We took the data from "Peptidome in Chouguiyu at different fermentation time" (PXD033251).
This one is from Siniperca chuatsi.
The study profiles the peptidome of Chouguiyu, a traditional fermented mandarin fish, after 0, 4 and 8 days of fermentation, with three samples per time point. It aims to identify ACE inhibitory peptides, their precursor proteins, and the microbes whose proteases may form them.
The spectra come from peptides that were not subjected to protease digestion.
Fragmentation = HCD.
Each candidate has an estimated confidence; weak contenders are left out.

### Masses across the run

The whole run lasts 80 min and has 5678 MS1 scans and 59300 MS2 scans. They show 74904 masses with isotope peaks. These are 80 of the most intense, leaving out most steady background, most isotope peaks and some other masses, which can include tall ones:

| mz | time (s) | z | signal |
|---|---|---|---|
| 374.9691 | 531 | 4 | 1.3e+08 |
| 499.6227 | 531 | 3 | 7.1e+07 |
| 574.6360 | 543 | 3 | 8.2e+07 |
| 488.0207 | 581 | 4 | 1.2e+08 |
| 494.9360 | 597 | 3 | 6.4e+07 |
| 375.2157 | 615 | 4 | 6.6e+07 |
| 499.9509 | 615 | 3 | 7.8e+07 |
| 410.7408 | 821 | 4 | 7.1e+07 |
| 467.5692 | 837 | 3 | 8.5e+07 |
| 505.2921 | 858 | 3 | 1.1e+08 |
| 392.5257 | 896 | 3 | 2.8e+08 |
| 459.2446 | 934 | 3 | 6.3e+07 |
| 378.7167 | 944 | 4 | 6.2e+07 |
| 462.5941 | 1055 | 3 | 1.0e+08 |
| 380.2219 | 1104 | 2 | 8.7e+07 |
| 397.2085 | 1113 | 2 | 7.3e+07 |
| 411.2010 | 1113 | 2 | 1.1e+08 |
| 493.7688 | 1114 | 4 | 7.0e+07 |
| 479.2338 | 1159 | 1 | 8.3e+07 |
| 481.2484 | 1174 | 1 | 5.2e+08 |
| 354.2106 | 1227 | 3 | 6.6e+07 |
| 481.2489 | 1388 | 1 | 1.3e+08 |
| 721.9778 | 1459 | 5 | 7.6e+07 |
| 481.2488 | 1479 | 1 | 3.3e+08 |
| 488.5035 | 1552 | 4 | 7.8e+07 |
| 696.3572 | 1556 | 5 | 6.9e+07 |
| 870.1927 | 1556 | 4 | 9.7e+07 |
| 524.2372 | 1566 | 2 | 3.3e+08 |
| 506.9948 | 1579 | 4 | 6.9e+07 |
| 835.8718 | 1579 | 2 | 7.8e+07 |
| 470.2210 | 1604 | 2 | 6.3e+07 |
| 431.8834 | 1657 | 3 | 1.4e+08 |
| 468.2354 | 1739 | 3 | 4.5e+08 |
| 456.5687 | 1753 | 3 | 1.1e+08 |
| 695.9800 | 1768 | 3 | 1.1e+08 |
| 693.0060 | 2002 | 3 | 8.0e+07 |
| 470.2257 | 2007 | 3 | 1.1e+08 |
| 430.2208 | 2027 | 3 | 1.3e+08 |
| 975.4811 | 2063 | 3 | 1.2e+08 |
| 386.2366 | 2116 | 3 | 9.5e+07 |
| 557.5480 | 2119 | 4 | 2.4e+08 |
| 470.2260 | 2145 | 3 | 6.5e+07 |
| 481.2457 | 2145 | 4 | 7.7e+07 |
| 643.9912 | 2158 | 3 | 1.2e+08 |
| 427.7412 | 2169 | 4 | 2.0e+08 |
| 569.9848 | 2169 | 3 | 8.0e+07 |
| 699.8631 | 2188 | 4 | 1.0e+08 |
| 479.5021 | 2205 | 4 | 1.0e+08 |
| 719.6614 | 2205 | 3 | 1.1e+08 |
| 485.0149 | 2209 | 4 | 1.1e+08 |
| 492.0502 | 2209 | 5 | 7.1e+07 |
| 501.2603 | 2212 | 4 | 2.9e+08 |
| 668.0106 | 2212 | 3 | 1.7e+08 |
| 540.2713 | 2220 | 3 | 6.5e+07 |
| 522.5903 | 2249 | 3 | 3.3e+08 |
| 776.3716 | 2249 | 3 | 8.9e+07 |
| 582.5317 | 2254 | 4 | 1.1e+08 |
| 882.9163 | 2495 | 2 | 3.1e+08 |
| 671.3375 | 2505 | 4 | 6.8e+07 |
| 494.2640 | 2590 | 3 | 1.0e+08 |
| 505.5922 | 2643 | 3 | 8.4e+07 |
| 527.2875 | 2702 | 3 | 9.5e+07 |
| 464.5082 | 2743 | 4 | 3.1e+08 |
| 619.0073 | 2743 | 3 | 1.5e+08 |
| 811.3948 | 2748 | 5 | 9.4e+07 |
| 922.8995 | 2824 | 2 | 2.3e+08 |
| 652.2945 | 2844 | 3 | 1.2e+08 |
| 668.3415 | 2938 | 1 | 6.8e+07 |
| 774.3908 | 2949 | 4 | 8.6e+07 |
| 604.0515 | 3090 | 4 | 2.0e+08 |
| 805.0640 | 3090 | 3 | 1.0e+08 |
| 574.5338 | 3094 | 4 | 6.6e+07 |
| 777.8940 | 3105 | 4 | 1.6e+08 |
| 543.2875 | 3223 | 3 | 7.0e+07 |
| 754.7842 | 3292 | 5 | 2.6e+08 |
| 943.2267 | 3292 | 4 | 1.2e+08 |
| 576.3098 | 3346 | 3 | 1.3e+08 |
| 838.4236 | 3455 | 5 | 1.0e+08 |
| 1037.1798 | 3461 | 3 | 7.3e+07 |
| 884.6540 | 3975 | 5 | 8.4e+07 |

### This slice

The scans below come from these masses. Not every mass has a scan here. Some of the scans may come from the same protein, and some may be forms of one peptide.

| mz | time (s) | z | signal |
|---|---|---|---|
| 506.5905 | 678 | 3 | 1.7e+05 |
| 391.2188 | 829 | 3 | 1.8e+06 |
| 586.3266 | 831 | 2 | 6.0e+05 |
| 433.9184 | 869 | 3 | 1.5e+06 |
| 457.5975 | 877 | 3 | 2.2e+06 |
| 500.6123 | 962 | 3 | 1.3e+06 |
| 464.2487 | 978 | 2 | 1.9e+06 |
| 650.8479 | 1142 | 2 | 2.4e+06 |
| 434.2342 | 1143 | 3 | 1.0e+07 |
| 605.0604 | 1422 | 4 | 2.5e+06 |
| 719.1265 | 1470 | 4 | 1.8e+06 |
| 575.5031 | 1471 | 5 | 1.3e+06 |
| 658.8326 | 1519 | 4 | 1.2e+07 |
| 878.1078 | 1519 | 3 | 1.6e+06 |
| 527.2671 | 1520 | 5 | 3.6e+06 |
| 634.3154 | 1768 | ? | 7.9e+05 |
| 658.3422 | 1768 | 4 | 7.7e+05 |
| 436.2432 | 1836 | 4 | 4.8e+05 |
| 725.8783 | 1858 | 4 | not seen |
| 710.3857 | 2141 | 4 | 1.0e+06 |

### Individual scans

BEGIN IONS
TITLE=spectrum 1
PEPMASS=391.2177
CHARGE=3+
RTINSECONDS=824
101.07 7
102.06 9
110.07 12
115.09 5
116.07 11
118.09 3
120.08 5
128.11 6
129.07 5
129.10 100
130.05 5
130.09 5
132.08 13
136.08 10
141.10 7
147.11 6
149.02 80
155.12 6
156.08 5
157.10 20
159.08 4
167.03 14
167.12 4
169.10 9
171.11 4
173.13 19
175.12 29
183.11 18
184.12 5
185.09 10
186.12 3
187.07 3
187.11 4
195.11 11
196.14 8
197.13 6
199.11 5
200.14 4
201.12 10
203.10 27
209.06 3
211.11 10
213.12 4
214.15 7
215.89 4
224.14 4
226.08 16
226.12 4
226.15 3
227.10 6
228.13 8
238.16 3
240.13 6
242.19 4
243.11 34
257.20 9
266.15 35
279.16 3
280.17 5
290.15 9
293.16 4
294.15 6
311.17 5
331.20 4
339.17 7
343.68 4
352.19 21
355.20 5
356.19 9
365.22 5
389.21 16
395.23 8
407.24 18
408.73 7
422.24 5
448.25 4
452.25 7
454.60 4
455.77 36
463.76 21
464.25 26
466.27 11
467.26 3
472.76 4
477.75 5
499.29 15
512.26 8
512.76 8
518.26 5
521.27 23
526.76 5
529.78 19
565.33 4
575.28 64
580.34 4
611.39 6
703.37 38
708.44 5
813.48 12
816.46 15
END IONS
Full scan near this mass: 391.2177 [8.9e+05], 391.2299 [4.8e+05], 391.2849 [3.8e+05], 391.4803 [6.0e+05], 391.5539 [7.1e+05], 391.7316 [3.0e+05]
Candidate: LNQIKGEVDR
Est. probability: 90%
Other candidates: -
Protein: Fast skeletal muscle myosin heavy chain isoform 3 (G0YU50, Siniperca chuatsi)
Ions assigned: 101.07 = immonium Q | 102.06 = immonium E | 175.12 = y1 | 195.11 = y3²⁺ | 200.14 = a2 | 211.11 = b2-NH3 | 228.13 = b2 | 290.15 = y2 | 339.17 = b3-NH3 | 343.68 = y6-NH3²⁺ | 352.19 = y6²⁺ | 356.19 = b3 | 389.21 = y3 | 408.73 = y7²⁺ | 452.25 = b4-NH3 | 463.76 = y8-H2O²⁺ | 464.25 = y8-NH3²⁺ | 472.76 = y8²⁺ | 518.26 = y4 | 521.27 = y9-NH3²⁺ | 529.78 = y9²⁺ | 575.28 = y5 | 703.37 = y6 | 816.46 = y7

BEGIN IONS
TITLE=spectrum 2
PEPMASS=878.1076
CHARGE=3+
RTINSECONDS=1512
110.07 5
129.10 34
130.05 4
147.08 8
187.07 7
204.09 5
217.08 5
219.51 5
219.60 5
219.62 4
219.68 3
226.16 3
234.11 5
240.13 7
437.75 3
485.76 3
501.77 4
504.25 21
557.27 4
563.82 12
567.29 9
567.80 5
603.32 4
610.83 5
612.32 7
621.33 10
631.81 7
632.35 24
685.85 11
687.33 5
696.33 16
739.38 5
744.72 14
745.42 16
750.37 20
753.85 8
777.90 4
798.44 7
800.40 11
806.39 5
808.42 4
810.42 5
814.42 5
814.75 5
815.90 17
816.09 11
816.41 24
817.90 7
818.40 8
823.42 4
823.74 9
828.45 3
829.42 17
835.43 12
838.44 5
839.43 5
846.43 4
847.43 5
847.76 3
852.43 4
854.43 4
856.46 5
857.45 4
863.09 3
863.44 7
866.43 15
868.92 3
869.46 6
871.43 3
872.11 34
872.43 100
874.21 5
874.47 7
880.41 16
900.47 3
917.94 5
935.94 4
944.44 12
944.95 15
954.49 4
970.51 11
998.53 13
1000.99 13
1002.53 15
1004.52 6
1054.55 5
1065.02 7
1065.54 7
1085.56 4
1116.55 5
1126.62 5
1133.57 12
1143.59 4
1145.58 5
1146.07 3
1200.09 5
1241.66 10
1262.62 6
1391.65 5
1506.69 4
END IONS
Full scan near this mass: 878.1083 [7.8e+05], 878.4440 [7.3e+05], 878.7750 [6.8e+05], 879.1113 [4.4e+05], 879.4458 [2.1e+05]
Candidate: GEVDRKLAEKDEEMEQIKRNSQ
Est. probability: 99%
Other candidates: -
Protein: Fast skeletal muscle myosin heavy chain isoform 3 (G0YU50, Siniperca chuatsi)
Ions assigned: 130.05 = y1-NH3 | 147.08 = y1 | 187.07 = b2 | 217.08 = y2-NH3 | 234.11 = y2 | 501.77 = y8²⁺ | 504.25 = y4 | 557.27 = b5 | 563.82 = b10²⁺ | 567.29 = y9²⁺ | 612.32 = b11-H2O²⁺ | 621.33 = b11²⁺ | 631.81 = y10²⁺ | 632.35 = y5 | 685.85 = b12²⁺ | 687.33 = y11-H2O²⁺ | 696.33 = y11²⁺ | 745.42 = y6 | 750.37 = b13²⁺ | 753.85 = y12²⁺ | 798.44 = b7 | 815.90 = b14²⁺ | 816.09 = y20³⁺ | 817.90 = y13²⁺ | 818.40 = y13²⁺ M+1 | 856.46 = y7-NH3 | 872.11 = precursor-H2O³⁺ | 872.43 = precursor-NH3³⁺ | 880.41 = b15²⁺ | 917.94 = y15²⁺ | 935.94 = b16-NH3²⁺ | 944.44 = b16²⁺ | 944.95 = b16²⁺ M+1 | 998.53 = b9 | 1000.99 = b17²⁺ | 1002.53 = y8 | 1065.02 = b18²⁺ | 1116.55 = y9-NH3 | 1126.62 = b10 | 1133.57 = y9 | 1200.09 = b20²⁺ | 1241.66 = b11 | 1262.62 = y10 | 1391.65 = y11 | 1506.69 = y12

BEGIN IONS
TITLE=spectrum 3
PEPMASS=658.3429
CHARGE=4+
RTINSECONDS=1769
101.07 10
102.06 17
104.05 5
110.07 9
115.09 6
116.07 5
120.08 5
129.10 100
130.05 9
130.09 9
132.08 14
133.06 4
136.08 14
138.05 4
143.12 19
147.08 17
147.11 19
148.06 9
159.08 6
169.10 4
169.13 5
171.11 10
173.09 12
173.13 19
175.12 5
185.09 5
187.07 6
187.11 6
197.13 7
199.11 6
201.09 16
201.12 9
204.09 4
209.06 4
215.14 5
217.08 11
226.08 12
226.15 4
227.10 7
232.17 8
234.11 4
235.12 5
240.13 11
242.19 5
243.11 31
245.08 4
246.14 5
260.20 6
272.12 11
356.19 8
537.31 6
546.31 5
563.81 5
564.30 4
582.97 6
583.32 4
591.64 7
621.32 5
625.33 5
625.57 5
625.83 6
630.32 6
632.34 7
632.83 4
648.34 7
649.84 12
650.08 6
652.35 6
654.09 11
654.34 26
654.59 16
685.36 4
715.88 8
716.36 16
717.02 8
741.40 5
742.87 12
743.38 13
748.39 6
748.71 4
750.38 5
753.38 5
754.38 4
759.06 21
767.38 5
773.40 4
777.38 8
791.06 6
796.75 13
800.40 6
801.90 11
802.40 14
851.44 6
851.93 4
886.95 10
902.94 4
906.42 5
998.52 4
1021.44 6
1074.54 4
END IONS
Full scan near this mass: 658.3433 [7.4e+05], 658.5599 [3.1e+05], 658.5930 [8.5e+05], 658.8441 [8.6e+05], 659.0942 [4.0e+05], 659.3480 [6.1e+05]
Candidate: NQIKGEVDRKLAEKDEEMEQIK
Est. probability: 99%
Other candidates: -
Protein: Fast skeletal muscle myosin heavy chain isoform 3 (G0YU50, Siniperca chuatsi)
Ions assigned: 101.07 = immonium Q | 102.06 = immonium E | 104.05 = immonium M | 129.10 = y1-H2O | 130.09 = y1-NH3 | 147.11 = y1 | 226.08 = b2-NH3 | 242.19 = y2-H2O | 243.11 = b2 | 260.20 = y2 | 356.19 = b3 | 537.31 = b14³⁺ | 582.97 = y14³⁺ | 621.32 = y15³⁺ | 630.32 = y5-H2O | 648.34 = y5 | 652.35 = b6-H2O | 654.09 = precursor-NH3⁴⁺ | 654.34 = y16³⁺ | 716.36 = y18³⁺ | 741.40 = b13²⁺ | 759.06 = y19³⁺ | 777.38 = y6 | 791.06 = b20³⁺ | 796.75 = y20³⁺ | 906.42 = y7 | 1021.44 = y8

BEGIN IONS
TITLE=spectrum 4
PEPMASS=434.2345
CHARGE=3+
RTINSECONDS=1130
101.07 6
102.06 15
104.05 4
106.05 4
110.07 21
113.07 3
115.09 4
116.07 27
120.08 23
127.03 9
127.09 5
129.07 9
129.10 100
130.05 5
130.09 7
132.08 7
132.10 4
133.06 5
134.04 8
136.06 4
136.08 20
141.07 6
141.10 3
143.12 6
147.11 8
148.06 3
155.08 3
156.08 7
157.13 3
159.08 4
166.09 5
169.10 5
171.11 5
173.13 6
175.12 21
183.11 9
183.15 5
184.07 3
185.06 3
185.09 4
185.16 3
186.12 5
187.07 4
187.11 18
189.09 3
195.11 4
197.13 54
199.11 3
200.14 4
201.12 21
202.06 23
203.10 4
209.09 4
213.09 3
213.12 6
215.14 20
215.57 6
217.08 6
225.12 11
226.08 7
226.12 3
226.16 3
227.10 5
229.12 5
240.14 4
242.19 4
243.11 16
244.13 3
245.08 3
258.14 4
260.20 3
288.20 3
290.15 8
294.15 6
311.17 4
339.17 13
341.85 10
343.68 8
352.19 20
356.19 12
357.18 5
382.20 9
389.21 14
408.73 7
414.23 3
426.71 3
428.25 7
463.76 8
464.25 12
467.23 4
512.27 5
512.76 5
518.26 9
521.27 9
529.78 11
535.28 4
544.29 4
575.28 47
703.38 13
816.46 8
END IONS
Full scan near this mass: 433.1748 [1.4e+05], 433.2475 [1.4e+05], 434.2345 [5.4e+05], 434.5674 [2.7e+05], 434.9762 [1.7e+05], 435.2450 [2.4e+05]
Relative to scan 1, the neutral mass is about 129.05 Da heavier. Recurring here: that scan's y3²⁺, y4, y5, y6, y6²⁺, y7, y7²⁺ and y9²⁺.
Candidate: ELNQIKGEVDR
Est. probability: 99%
Other candidates: -
Protein: Fast skeletal muscle myosin heavy chain isoform 3 (G0YU50, Siniperca chuatsi)
Ions assigned: 101.07 = immonium Q | 102.06 = a1 | 175.12 = y1 | 195.11 = y3²⁺ | 215.14 = a2 | 225.12 = b2-H2O | 290.15 = y2 | 339.17 = b3-H2O | 343.68 = y6-NH3²⁺ | 352.19 = y6²⁺ | 356.19 = int. LNQ | 389.21 = y3 | 408.73 = y7²⁺ | 428.25 = int. IKGE | 463.76 = y8-H2O²⁺ | 464.25 = y8-NH3²⁺ | 467.23 = b4-H2O | 518.26 = y4 | 521.27 = y9-NH3²⁺ | 529.78 = y9²⁺ | 575.28 = y5 | 703.38 = y6 | 816.46 = y7

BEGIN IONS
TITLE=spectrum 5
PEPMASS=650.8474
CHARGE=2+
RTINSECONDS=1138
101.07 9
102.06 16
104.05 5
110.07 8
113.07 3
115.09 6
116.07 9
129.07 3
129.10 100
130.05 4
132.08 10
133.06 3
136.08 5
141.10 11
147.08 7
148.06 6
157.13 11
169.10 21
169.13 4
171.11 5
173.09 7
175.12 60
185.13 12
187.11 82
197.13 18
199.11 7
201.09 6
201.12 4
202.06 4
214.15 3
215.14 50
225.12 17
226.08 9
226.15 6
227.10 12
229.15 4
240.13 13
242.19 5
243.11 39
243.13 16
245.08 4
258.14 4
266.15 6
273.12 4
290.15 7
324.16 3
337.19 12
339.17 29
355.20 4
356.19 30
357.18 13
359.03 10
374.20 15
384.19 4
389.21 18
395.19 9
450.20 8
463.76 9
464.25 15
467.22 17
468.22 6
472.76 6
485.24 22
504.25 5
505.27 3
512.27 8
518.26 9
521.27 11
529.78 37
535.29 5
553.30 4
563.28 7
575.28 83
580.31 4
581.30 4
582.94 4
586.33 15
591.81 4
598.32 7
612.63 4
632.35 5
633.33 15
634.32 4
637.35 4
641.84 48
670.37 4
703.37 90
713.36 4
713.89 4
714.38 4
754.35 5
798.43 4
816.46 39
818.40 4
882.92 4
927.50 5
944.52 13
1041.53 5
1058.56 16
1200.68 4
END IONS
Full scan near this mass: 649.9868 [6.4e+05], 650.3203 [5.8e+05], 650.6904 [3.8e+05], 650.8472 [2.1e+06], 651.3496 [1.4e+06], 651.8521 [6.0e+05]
The same neutral mass as scan 4, at another charge and at about the same time. Recurring here: scan 4's y1, y2, y3, y4, y5, y6, y7 and y9²⁺.
Candidate: ELNQIKGEVDR
Est. probability: 99%
Other candidates: -
Protein: Fast skeletal muscle myosin heavy chain isoform 3 (G0YU50, Siniperca chuatsi)
Ions assigned: 101.07 = immonium Q | 102.06 = a1 | 175.12 = y1 | 215.14 = a2 | 225.12 = b2-H2O | 242.19 = int. IK | 243.11 = int. NQ | 243.13 = b2 | 273.12 = y2-NH3 | 290.15 = y2 | 339.17 = b3-H2O | 355.20 = b6-NH3²⁺ | 356.19 = int. LNQ | 357.18 = b3 | 389.21 = y3 | 463.76 = y8-H2O²⁺ | 464.25 = y8-NH3²⁺ | 467.22 = b4-H2O | 472.76 = y8²⁺ | 485.24 = b4 | 518.26 = y4 | 521.27 = y9-NH3²⁺ | 529.78 = y9²⁺ | 575.28 = y5 | 580.31 = b5-H2O | 581.30 = b5-NH3 | 586.33 = y10²⁺ | 598.32 = b5 | 641.84 = precursor-H2O²⁺ | 703.37 = y6 | 816.46 = y7 | 944.52 = y8 | 1041.53 = y9-NH3 | 1058.56 = y9

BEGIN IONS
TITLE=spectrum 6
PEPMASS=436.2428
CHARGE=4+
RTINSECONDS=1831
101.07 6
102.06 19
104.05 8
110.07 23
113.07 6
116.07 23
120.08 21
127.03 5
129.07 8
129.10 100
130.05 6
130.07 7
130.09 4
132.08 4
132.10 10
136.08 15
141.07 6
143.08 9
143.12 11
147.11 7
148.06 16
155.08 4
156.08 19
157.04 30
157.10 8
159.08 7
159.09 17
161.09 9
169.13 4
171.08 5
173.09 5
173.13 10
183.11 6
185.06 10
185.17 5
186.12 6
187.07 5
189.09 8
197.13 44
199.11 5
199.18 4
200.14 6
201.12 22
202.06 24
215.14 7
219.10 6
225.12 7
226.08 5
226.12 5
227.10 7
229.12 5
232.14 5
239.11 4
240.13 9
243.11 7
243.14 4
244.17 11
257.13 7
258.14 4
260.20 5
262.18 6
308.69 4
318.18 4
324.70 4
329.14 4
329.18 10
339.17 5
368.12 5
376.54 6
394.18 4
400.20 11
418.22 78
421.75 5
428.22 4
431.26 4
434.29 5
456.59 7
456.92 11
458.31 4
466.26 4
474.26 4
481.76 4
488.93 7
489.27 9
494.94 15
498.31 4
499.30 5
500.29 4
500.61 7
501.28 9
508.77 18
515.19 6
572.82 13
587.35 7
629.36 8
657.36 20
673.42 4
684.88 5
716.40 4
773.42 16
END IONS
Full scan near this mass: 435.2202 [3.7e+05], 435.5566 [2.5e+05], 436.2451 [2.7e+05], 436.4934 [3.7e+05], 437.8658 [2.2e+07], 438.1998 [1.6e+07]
Candidate: ELNQIKGEVDRKLAE
Est. probability: 90%
Other candidates: -
Protein: Fast skeletal muscle myosin heavy chain isoform 3 (G0YU50, Siniperca chuatsi)
Ions assigned: 101.07 = immonium Q | 102.06 = a1 | 130.05 = y1-H2O | 148.06 = y1 | 215.14 = a2 | 219.10 = y2 | 225.12 = b2-H2O | 243.14 = b2 | 308.69 = y5²⁺ | 329.18 = a3 | 339.17 = b3-H2O | 428.22 = b11³⁺ | 500.61 = y13³⁺ | 508.77 = y9²⁺ | 572.82 = y10²⁺ | 629.36 = y11²⁺ | 684.88 = y12-NH3²⁺

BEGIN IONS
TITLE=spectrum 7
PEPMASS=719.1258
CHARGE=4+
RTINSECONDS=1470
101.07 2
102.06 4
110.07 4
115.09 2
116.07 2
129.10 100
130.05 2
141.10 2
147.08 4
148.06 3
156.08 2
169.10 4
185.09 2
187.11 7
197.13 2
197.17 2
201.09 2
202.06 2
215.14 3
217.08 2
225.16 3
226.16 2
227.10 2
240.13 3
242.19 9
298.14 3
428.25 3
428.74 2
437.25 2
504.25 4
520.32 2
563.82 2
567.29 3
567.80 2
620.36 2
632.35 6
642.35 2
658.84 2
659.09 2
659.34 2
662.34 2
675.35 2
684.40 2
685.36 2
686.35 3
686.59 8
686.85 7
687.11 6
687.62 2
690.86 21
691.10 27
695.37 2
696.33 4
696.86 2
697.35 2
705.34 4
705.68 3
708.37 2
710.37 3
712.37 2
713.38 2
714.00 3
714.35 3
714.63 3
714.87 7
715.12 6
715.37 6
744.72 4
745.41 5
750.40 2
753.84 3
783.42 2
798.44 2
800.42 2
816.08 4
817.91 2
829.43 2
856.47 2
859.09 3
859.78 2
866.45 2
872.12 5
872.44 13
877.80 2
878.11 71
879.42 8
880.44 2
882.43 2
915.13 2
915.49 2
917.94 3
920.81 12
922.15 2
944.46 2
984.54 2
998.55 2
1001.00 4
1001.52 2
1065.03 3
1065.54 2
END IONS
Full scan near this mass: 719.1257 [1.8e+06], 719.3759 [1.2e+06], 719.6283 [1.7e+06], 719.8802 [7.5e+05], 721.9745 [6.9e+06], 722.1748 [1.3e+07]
Relative to scan 2, the neutral mass is about 241.17 Da heavier. Recurring here: that scan's y4, y5, y9²⁺, y11²⁺, y12²⁺, y13²⁺, y15²⁺ and y20³⁺. Moved by the same mass, divided by the ion's charge: that scan's b2 to 428.25 (b4 here), b5 to 798.44 (b7 here), b10²⁺ to 684.40 (b12²⁺ here), b15²⁺ to 1001.00 (b17²⁺ here), b16²⁺ to 1065.03 (b18²⁺ here).
Candidate: IKGEVDRKLAEKDEEMEQIKRNSQ
Est. probability: 99%
Other candidates: -
Protein: Fast skeletal muscle myosin heavy chain isoform 3 (G0YU50, Siniperca chuatsi)
Ions assigned: 101.07 = immonium Q | 102.06 = immonium E | 130.05 = y1-NH3 | 141.10 = b3-H2O²⁺ | 147.08 = y1 | 217.08 = y2-NH3 | 225.16 = b2-NH3 | 242.19 = b2 | 428.25 = b4 | 428.74 = y7-NH3²⁺ | 437.25 = y7²⁺ | 504.25 = y4 | 520.32 = b9²⁺ | 567.29 = y9²⁺ | 620.36 = b11²⁺ | 632.35 = y5 | 642.35 = b6 | 684.40 = b12²⁺ | 690.86 = y23⁴⁺ | 691.10 = y23⁴⁺ M+1 | 696.33 = y11²⁺ | 710.37 = b18³⁺ | 714.63 = precursor-H2O⁴⁺ | 714.87 = precursor-NH3⁴⁺ | 715.12 = precursor-NH3⁴⁺ M+1 | 744.72 = y18³⁺ | 753.84 = y12²⁺ | 798.44 = b7 | 816.08 = y20³⁺ | 817.91 = y13²⁺ | 856.47 = y7-NH3 | 859.09 = y21³⁺ | 878.11 = y22³⁺ | 917.94 = y15²⁺ | 920.81 = y23³⁺ | 1001.00 = b17²⁺ | 1065.03 = b18²⁺

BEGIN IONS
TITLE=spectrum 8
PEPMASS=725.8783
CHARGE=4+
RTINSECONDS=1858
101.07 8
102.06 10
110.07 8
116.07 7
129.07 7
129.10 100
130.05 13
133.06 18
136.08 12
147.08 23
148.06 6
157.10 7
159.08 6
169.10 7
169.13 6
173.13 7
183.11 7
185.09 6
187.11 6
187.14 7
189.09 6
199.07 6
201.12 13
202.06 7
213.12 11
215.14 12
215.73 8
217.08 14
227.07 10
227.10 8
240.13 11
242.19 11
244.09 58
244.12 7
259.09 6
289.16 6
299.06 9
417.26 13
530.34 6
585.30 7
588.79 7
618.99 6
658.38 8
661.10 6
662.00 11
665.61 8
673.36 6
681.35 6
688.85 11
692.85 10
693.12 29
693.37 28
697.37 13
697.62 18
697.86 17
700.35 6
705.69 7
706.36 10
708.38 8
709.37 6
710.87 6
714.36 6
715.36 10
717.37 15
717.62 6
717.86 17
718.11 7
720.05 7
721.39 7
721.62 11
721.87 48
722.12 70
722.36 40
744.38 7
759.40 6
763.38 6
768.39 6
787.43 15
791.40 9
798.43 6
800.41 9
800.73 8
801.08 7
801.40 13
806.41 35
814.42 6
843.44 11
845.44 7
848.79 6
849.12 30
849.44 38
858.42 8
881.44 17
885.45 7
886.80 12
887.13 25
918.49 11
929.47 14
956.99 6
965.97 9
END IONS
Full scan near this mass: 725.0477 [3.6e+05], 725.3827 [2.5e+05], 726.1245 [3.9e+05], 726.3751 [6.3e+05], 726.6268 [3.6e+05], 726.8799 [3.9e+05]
Relative to scan 3, the neutral mass is about 270.14 Da heavier. Moved by the same mass, divided by the ion's charge: that scan's y1 to 417.26 (y3 here), y2 to 530.34 (y4 here), y5 to 918.49 (y7 here), y16³⁺ to 744.38 (y18³⁺ here), y18³⁺ to 806.41 (y20³⁺ here).
Candidate: NQIKGEVDRKLAEKDEEMEQIKRN
Est. probability: 95%
Other candidates: -
Protein: Fast skeletal muscle myosin heavy chain isoform 3 (G0YU50, Siniperca chuatsi)
Ions assigned: 101.07 = immonium Q | 102.06 = immonium E | 133.06 = y1 | 289.16 = y2 | 417.26 = y3 | 530.34 = y4 | 588.79 = y9²⁺ | 697.37 = y23⁴⁺ | 697.62 = y23⁴⁺ M+1 | 721.39 = precursor-H2O⁴⁺ | 721.62 = precursor-NH3⁴⁺ | 744.38 = y18³⁺ | 787.43 = y6 | 806.41 = y20³⁺ | 849.12 = y21³⁺ | 858.42 = y14-NH3²⁺ | 886.80 = y22³⁺ | 887.13 = y22³⁺ M+1 | 918.49 = y7 | 929.47 = y23³⁺

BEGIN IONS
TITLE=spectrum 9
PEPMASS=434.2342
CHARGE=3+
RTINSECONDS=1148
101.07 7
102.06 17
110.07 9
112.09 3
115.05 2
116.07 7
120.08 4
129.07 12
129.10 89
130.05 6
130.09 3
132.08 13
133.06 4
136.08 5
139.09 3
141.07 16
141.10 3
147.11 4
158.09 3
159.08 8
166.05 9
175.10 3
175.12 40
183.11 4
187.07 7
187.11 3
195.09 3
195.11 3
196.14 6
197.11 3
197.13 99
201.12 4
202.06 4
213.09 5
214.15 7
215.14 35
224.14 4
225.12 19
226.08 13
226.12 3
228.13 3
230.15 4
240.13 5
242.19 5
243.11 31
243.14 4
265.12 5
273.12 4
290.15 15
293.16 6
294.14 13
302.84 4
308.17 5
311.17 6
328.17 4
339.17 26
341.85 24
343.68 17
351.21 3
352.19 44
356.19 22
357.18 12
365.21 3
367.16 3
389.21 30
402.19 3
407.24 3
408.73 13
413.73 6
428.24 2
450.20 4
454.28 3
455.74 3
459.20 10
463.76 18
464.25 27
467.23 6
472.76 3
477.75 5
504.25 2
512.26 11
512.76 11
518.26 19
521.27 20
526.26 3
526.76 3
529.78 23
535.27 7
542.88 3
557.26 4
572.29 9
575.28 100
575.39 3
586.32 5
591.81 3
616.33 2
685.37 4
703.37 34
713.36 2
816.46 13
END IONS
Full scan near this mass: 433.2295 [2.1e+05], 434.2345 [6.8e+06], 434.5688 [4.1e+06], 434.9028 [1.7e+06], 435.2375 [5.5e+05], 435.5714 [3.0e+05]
The same neutral mass as scan 5, in a different charge state and at about the same time. Recurring here: scan 5's y3, y4, y5, y6, y7, y8²⁺, y9²⁺ and y10²⁺.
Candidate: ELNQIKGEVDR
Est. probability: 99%
Other candidates: -
Protein: Fast skeletal muscle myosin heavy chain isoform 3 (G0YU50, Siniperca chuatsi)
Ions assigned: 101.07 = immonium Q | 102.06 = a1 | 112.09 = immonium R-NH3 | 158.09 = y1-NH3 | 159.08 = int. GE-CO | 175.12 = y1 | 187.07 = int. GE | 195.11 = y3²⁺ | 215.14 = a2 | 225.12 = b2-H2O | 228.13 = int. LN | 242.19 = int. IK | 243.11 = int. NQ | 243.14 = b2 | 273.12 = y2-NH3 | 290.15 = y2 | 339.17 = b3-H2O | 343.68 = y6-NH3²⁺ | 352.19 = y6²⁺ | 356.19 = int. LNQ | 357.18 = b3 | 389.21 = y3 | 408.73 = y7²⁺ | 463.76 = y8-H2O²⁺ | 464.25 = y8-NH3²⁺ | 467.23 = b4-H2O | 472.76 = y8²⁺ | 518.26 = y4 | 521.27 = y9-NH3²⁺ | 529.78 = y9²⁺ | 557.26 = y5-H2O | 575.28 = y5 | 586.32 = y10²⁺ | 685.37 = y6-H2O | 703.37 = y6 | 816.46 = y7

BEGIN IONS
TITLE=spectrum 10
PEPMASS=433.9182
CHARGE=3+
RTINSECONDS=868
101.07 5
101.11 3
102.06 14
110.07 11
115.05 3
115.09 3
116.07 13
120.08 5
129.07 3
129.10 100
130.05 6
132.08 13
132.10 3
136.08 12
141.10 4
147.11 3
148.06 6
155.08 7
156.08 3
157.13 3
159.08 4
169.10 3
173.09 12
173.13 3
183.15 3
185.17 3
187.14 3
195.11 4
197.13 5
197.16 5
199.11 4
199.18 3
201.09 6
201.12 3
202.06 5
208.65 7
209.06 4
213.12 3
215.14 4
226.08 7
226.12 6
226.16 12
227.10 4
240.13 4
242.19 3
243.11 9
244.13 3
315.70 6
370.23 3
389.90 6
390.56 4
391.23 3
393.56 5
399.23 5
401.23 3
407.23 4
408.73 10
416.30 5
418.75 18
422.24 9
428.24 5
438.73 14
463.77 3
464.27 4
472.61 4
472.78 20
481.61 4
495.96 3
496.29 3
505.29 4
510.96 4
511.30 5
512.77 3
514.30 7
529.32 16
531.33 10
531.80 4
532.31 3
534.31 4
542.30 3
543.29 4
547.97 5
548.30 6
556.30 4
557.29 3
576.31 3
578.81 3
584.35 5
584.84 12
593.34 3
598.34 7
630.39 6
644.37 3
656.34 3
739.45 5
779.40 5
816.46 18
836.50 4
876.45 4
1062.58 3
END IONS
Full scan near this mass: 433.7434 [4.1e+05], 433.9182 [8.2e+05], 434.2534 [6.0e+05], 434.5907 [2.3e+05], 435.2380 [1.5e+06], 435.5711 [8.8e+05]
Candidate: NQIKGEVDRKL
Est. probability: 99%
Other candidates: -
Protein: Fast skeletal muscle myosin heavy chain isoform 3 (G0YU50, Siniperca chuatsi)
Ions assigned: 101.07 = immonium Q | 101.11 = immonium K | 102.06 = immonium E | 132.10 = y1 | 208.65 = y3²⁺ | 226.08 = b2-NH3 | 242.19 = y2-H2O | 243.11 = b2 | 315.70 = y5²⁺ | 408.73 = y7²⁺ | 416.30 = y3 | 428.24 = precursor-NH3³⁺ | 463.77 = y8-H2O²⁺ | 464.27 = y8-NH3²⁺ | 472.78 = y8²⁺ | 514.30 = y4-NH3 | 529.32 = y9²⁺ | 531.33 = y4 | 576.31 = b10-NH3²⁺ | 584.35 = y10-H2O²⁺ | 584.84 = y10-NH3²⁺ | 630.39 = y5 | 816.46 = y7

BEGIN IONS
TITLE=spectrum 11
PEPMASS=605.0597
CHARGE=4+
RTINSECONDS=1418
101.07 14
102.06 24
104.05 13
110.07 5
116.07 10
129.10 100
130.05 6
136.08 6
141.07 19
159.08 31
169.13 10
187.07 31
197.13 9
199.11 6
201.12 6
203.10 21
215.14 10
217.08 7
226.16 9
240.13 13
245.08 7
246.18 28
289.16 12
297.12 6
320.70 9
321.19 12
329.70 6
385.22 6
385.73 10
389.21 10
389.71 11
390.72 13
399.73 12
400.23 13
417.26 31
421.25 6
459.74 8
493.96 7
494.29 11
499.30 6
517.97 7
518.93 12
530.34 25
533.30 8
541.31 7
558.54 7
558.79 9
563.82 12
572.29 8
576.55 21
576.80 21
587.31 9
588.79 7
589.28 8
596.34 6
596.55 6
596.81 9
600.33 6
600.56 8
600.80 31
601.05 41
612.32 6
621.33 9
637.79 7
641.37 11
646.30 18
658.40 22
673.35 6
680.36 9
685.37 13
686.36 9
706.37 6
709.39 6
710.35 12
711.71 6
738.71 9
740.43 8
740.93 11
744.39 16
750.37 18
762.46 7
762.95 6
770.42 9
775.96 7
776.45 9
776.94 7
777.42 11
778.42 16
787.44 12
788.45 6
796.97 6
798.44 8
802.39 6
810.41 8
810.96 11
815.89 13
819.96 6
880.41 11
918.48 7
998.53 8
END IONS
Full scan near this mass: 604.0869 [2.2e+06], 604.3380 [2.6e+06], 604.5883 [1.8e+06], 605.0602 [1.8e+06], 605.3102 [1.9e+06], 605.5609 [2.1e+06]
Compared with scan 2, this peptide measures about 215.09 Da lighter. Recurring here: scan 2's b2, b7, b9, b10²⁺, b11²⁺, b13²⁺, b14²⁺ and b15²⁺. Shifted by that mass: scan 2's y4 to 289.16 (y2 here), y5 to 417.26 (y3 here), y6 to 530.34 (y4 here), y8 to 787.44 (y6 here), y9 to 918.48 (y7 here).
Candidate: GEVDRKLAEKDEEMEQIKRN
Est. probability: 99%
Other candidates: -
Protein: Fast skeletal muscle myosin heavy chain isoform 3 (G0YU50, Siniperca chuatsi)
Ions assigned: 101.07 = immonium Q | 102.06 = immonium E | 104.05 = immonium M | 159.08 = a2 | 187.07 = b2 | 289.16 = y2 | 321.19 = y5-NH3²⁺ | 329.70 = y5²⁺ | 385.22 = y6-H2O²⁺ | 390.72 = b7-H2O²⁺ | 399.73 = b7²⁺ | 400.23 = y3-NH3 | 417.26 = y3 | 459.74 = y7²⁺ | 499.30 = int. VDRK | 530.34 = y4 | 558.54 = y18⁴⁺ | 558.79 = y18⁴⁺ M+1 | 563.82 = b10²⁺ | 588.79 = y9²⁺ | 600.56 = precursor-H2O⁴⁺ | 600.80 = precursor-NH3⁴⁺ | 601.05 = precursor-NH3⁴⁺ M+1 | 612.32 = b11-H2O²⁺ | 621.33 = b11²⁺ | 637.79 = y10-NH3²⁺ | 641.37 = y5-NH3 | 646.30 = y10²⁺ | 658.40 = y5 | 685.37 = b6 | 710.35 = y11²⁺ | 744.39 = y18³⁺ | 750.37 = b13²⁺ | 770.42 = y6-NH3 | 787.44 = y6 | 798.44 = b7 | 815.89 = b14²⁺ | 880.41 = b15²⁺ | 918.48 = y7 | 998.53 = b9

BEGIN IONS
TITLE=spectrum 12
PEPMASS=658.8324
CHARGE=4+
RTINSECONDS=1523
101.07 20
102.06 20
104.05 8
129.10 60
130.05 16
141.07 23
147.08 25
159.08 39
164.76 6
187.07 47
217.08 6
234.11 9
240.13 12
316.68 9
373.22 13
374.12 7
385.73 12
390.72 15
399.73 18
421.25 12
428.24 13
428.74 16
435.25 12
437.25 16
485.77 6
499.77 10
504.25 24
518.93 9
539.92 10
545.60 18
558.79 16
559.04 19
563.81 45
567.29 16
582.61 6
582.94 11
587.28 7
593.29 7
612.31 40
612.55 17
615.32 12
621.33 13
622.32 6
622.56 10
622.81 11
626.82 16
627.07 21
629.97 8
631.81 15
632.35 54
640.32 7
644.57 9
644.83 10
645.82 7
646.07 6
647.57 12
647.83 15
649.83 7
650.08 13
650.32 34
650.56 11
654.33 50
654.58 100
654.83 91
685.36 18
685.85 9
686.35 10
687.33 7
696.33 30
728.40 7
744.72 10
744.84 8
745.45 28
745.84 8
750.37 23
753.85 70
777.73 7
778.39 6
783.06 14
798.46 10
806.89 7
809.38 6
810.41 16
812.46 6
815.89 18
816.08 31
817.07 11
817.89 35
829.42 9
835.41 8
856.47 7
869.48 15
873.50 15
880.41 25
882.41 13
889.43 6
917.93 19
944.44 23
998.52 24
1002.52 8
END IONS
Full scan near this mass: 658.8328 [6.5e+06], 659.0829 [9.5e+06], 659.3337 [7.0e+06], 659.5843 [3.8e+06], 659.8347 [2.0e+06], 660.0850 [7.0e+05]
The same neutral mass as scan 2, at another charge and at about the same time. The peaks in common include that scan's y8, y9²⁺, y10²⁺, y11²⁺, y12²⁺, y13²⁺, y15²⁺ and y20³⁺.
Candidate: GEVDRKLAEKDEEMEQIKRNSQ
Est. probability: 99%
Other candidates: -
Protein: Fast skeletal muscle myosin heavy chain isoform 3 (G0YU50, Siniperca chuatsi)
Ions assigned: 101.07 = immonium Q | 102.06 = immonium E | 104.05 = immonium M | 130.05 = y1-NH3 | 147.08 = y1 | 159.08 = a2 | 187.07 = b2 | 217.08 = y2-NH3 | 234.11 = y2 | 316.68 = y5²⁺ | 373.22 = y6²⁺ | 374.12 = int. DEE | 390.72 = b7-H2O²⁺ | 399.73 = b7²⁺ | 428.24 = y7-H2O²⁺ | 428.74 = y7-NH3²⁺ | 435.25 = b8²⁺ | 437.25 = y7²⁺ | 499.77 = b9²⁺ | 504.25 = y4 | 545.60 = y13³⁺ | 563.81 = b10²⁺ | 567.29 = y9²⁺ | 587.28 = b15³⁺ | 612.31 = y20⁴⁺ | 615.32 = y5-NH3 | 621.33 = b11²⁺ | 622.81 = y10-H2O²⁺ | 629.97 = b16³⁺ | 631.81 = y10²⁺ | 632.35 = y5 | 644.57 = y21⁴⁺ | 654.33 = precursor-H2O⁴⁺ | 654.58 = precursor-NH3⁴⁺ | 654.83 = precursor-NH3⁴⁺ M+1 | 685.36 = b6 | 685.85 = b12²⁺ | 686.35 = b12²⁺ M+1 | 687.33 = y11-H2O²⁺ | 696.33 = y11²⁺ | 728.40 = y6-NH3 | 744.72 = y18³⁺ | 744.84 = y12-H2O²⁺ | 750.37 = b13²⁺ | 753.85 = y12²⁺ | 783.06 = y19³⁺ | 806.89 = b14-H2O²⁺ | 809.38 = y13-NH3²⁺ | 815.89 = b14²⁺ | 816.08 = y20³⁺ | 817.89 = y13²⁺ | 829.42 = b21³⁺ | 856.47 = y7-NH3 | 869.48 = b8 | 880.41 = b15²⁺ | 882.41 = y14²⁺ | 917.93 = y15²⁺ | 944.44 = b16²⁺ | 998.52 = b9 | 1002.52 = y8

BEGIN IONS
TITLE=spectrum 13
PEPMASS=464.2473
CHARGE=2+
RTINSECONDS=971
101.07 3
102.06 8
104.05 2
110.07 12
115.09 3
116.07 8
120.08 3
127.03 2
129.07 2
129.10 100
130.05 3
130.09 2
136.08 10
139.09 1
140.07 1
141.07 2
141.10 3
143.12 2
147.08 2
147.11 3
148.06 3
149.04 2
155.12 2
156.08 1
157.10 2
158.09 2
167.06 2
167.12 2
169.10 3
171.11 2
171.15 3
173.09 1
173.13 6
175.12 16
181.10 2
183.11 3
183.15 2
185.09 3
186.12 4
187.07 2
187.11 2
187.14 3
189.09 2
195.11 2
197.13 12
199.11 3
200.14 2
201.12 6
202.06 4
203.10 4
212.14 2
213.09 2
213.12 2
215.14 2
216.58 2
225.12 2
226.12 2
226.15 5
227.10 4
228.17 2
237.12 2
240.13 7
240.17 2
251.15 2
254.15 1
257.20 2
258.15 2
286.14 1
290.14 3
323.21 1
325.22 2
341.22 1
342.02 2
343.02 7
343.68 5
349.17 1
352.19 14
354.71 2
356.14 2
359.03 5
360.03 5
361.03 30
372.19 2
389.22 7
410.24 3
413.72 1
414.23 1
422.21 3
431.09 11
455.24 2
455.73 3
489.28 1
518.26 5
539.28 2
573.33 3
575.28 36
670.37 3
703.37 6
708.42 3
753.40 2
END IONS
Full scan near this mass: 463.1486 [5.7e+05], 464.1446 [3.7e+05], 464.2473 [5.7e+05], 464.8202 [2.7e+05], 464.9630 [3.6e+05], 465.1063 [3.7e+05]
Against scan 1, this peptide measures about 244.15 Da lighter. Shared peaks include scan 1's y1, y2, y3, y4, y5, y6 and y6²⁺.
Candidate: [-17.0265]-QIKGEVDR
Est. probability: 95%
Other candidates: -
Protein: Fast skeletal muscle myosin heavy chain isoform 3 (G0YU50, Siniperca chuatsi)
Ions assigned: 101.07 = immonium Q | 102.06 = immonium E | 158.09 = y1-NH3 | 175.12 = y1 | 197.13 = a2 | 225.12 = b2 | 286.14 = int. GEV | 290.14 = y2 | 325.22 = a3 | 343.68 = y6-NH3²⁺ | 352.19 = y6²⁺ | 372.19 = y3-NH3 | 389.22 = y3 | 410.24 = b4 | 455.24 = precursor-H2O²⁺ | 455.73 = precursor-NH3²⁺ | 518.26 = y4 | 539.28 = b5 | 575.28 = y5 | 703.37 = y6

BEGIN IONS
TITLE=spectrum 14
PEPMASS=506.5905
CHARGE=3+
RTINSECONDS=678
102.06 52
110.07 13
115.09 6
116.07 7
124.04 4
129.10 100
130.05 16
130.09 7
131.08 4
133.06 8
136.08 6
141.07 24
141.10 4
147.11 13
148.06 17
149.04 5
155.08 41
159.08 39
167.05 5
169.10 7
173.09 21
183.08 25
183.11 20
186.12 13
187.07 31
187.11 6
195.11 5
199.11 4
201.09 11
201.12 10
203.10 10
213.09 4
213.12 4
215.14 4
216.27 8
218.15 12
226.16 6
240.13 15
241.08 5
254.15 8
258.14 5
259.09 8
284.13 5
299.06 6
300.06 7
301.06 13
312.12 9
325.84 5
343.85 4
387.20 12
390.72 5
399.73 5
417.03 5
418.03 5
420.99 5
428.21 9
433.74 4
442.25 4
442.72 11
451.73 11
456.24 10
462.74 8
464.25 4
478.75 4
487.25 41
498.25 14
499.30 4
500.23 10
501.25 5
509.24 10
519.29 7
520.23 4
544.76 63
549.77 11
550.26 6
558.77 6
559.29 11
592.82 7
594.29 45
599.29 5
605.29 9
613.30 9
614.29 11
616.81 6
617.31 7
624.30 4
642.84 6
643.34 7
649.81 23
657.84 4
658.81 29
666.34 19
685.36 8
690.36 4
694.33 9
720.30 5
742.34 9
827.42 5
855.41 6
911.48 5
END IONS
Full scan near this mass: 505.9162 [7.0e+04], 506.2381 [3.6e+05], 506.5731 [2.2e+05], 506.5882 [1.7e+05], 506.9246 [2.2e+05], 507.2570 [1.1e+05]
Relative to scan 11, this peptide measures about 899.46 Da lighter. Recurring here: scan 11's b2, b6 and b7²⁺.
Candidate: GEVDRKLAEKDEE
Est. probability: 90%
Other candidates: -
Protein: Fast skeletal muscle myosin heavy chain isoform 3 (G0YU50, Siniperca chuatsi)
Ions assigned: 102.06 = immonium E | 130.05 = y1-H2O | 148.06 = y1 | 159.08 = a2 | 187.07 = b2 | 258.14 = a3 | 259.09 = y2-H2O | 390.72 = b7-H2O²⁺ | 399.73 = b7²⁺ | 520.23 = y4 | 559.29 = y9²⁺ | 616.81 = y10²⁺ | 617.31 = y10²⁺ M+1 | 666.34 = y11²⁺ | 685.36 = b6 | 720.30 = y6

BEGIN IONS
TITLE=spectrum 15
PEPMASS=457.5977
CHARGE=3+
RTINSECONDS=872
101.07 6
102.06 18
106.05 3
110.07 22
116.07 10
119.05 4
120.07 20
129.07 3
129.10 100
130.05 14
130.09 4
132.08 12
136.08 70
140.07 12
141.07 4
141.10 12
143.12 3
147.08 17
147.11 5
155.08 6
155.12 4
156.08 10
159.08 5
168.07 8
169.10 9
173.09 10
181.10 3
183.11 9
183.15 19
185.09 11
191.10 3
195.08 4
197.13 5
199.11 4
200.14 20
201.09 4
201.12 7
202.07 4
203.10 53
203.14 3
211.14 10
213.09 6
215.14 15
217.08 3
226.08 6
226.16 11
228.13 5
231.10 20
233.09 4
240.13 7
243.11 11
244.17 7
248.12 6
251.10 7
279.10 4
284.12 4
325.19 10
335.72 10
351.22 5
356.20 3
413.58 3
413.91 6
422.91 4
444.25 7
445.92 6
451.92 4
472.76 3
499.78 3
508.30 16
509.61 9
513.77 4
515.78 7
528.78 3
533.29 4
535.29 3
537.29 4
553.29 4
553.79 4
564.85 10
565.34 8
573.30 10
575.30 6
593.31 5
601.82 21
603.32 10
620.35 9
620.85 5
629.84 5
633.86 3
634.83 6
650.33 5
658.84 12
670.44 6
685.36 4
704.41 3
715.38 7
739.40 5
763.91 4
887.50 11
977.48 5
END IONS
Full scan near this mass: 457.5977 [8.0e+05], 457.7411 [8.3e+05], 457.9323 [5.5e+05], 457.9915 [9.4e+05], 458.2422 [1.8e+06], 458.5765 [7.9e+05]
Against scan 10, this peptide measures about 71.04 Da heavier. Recurring here: that scan's b2. Shifted by that mass, divided by the ion's charge: scan 10's y1 to 203.14 (y2 here), y3²⁺ to 244.17 (y4²⁺ here), y5²⁺ to 351.22 (y6²⁺ here), y7 to 887.50 (y8 here), y7²⁺ to 444.25 (y8²⁺ here).
Candidate: NQIKGEVDRKLA
Est. probability: 90%
Other candidates: -
Protein: Fast skeletal muscle myosin heavy chain isoform 3 (G0YU50, Siniperca chuatsi)
Ions assigned: 101.07 = immonium Q | 102.06 = immonium E | 203.14 = y2 | 226.08 = b2-NH3 | 243.11 = b2 | 244.17 = y4²⁺ | 351.22 = y6²⁺ | 356.20 = b3 | 444.25 = y8²⁺ | 451.92 = precursor-NH3³⁺ | 499.78 = y9-NH3²⁺ | 508.30 = y9²⁺ | 564.85 = y10²⁺ | 620.35 = y11-NH3²⁺ | 887.50 = y8

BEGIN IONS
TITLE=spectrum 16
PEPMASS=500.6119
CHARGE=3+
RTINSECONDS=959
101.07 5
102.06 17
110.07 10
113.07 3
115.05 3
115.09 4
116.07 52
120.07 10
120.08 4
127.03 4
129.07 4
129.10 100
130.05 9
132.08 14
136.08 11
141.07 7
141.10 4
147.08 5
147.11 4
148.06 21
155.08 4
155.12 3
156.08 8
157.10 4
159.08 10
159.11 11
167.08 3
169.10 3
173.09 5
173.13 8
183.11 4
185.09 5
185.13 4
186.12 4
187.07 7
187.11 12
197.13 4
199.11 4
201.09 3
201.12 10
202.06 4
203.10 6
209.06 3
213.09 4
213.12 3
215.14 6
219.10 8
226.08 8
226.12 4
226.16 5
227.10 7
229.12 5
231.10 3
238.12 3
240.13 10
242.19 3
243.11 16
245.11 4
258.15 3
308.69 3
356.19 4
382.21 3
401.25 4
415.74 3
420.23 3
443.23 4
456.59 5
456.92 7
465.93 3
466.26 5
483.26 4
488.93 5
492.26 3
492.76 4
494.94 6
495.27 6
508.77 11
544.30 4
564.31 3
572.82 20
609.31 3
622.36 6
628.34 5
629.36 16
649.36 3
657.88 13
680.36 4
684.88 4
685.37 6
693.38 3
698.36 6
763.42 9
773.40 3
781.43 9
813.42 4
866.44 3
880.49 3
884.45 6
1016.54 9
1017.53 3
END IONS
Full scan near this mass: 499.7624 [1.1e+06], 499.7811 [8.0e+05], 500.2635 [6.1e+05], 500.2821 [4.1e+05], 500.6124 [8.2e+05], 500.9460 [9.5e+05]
Against scan 15, this peptide measures about 129.04 Da heavier. The peaks in common include scan 15's b2 and b3. Moved by the same mass, divided by the ion's charge: that scan's y4²⁺ to 308.69 (y5²⁺ here), y6²⁺ to 415.74 (y7²⁺ here), y8 to 1016.54 (y9 here), y8²⁺ to 508.77 (y9²⁺ here), y9²⁺ to 572.82 (y10²⁺ here).
Candidate: NQIKGEVDRKLAE
Est. probability: 99%
Other candidates: -
Protein: Fast skeletal muscle myosin heavy chain isoform 3 (G0YU50, Siniperca chuatsi)
Ions assigned: 101.07 = immonium Q | 102.06 = immonium E | 130.05 = y1-H2O | 148.06 = y1 | 201.09 = y2-H2O | 219.10 = y2 | 226.08 = b2-NH3 | 243.11 = b2 | 308.69 = y5²⁺ | 356.19 = b3 | 382.21 = y10³⁺ | 415.74 = y7²⁺ | 494.94 = precursor-NH3³⁺ | 495.27 = precursor-NH3³⁺ M+1 | 508.77 = y9²⁺ | 564.31 = y10-NH3²⁺ | 572.82 = y10²⁺ | 629.36 = y11²⁺ | 684.88 = y12-NH3²⁺ | 866.44 = b8-H2O | 884.45 = b8 | 1016.54 = y9

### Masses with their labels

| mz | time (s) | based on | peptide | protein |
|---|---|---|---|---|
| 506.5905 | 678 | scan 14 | GEVDRKLAEKDEE | Fast skeletal muscle myosin heavy chain isoform 3 (G0YU50) |
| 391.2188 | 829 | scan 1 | LNQIKGEVDR | Fast skeletal muscle myosin heavy chain isoform 3 (G0YU50) |
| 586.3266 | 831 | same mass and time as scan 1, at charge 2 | LNQIKGEVDR | Fast skeletal muscle myosin heavy chain isoform 3 (G0YU50) |
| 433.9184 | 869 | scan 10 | NQIKGEVDRKL | Fast skeletal muscle myosin heavy chain isoform 3 (G0YU50) |
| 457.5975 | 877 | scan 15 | NQIKGEVDRKLA | Fast skeletal muscle myosin heavy chain isoform 3 (G0YU50) |
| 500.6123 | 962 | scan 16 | NQIKGEVDRKLAE | Fast skeletal muscle myosin heavy chain isoform 3 (G0YU50) |
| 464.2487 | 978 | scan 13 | [-17.0265]-QIKGEVDR | Fast skeletal muscle myosin heavy chain isoform 3 (G0YU50) |
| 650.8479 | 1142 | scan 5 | ELNQIKGEVDR | Fast skeletal muscle myosin heavy chain isoform 3 (G0YU50) |
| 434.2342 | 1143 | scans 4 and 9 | ELNQIKGEVDR | Fast skeletal muscle myosin heavy chain isoform 3 (G0YU50) |
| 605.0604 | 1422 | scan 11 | GEVDRKLAEKDEEMEQIKRN | Fast skeletal muscle myosin heavy chain isoform 3 (G0YU50) |
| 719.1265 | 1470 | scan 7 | IKGEVDRKLAEKDEEMEQIKRNSQ | Fast skeletal muscle myosin heavy chain isoform 3 (G0YU50) |
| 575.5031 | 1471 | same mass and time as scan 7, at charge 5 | IKGEVDRKLAEKDEEMEQIKRNSQ | Fast skeletal muscle myosin heavy chain isoform 3 (G0YU50) |
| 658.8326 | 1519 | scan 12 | GEVDRKLAEKDEEMEQIKRNSQ | Fast skeletal muscle myosin heavy chain isoform 3 (G0YU50) |
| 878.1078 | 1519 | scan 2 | GEVDRKLAEKDEEMEQIKRNSQ | Fast skeletal muscle myosin heavy chain isoform 3 (G0YU50) |
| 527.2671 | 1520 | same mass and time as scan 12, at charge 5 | GEVDRKLAEKDEEMEQIKRNSQ | Fast skeletal muscle myosin heavy chain isoform 3 (G0YU50) |
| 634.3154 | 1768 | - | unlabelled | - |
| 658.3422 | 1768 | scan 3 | NQIKGEVDRKLAEKDEEMEQIK | Fast skeletal muscle myosin heavy chain isoform 3 (G0YU50) |
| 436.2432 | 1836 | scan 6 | ELNQIKGEVDRKLAE | Fast skeletal muscle myosin heavy chain isoform 3 (G0YU50) |
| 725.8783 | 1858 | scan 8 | NQIKGEVDRKLAEKDEEMEQIKRN | Fast skeletal muscle myosin heavy chain isoform 3 (G0YU50) |
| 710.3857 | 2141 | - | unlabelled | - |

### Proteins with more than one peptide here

- Scans 1, 2, 3, 4, 5, 6, 7, 8, 9, 10, 11, 12, 13, 14, 15 and 16: 13 peptides of Fast skeletal muscle myosin heavy chain isoform 3 (G0YU50, Siniperca chuatsi). These scans cover residues 1567-1594 of its 1937 residues.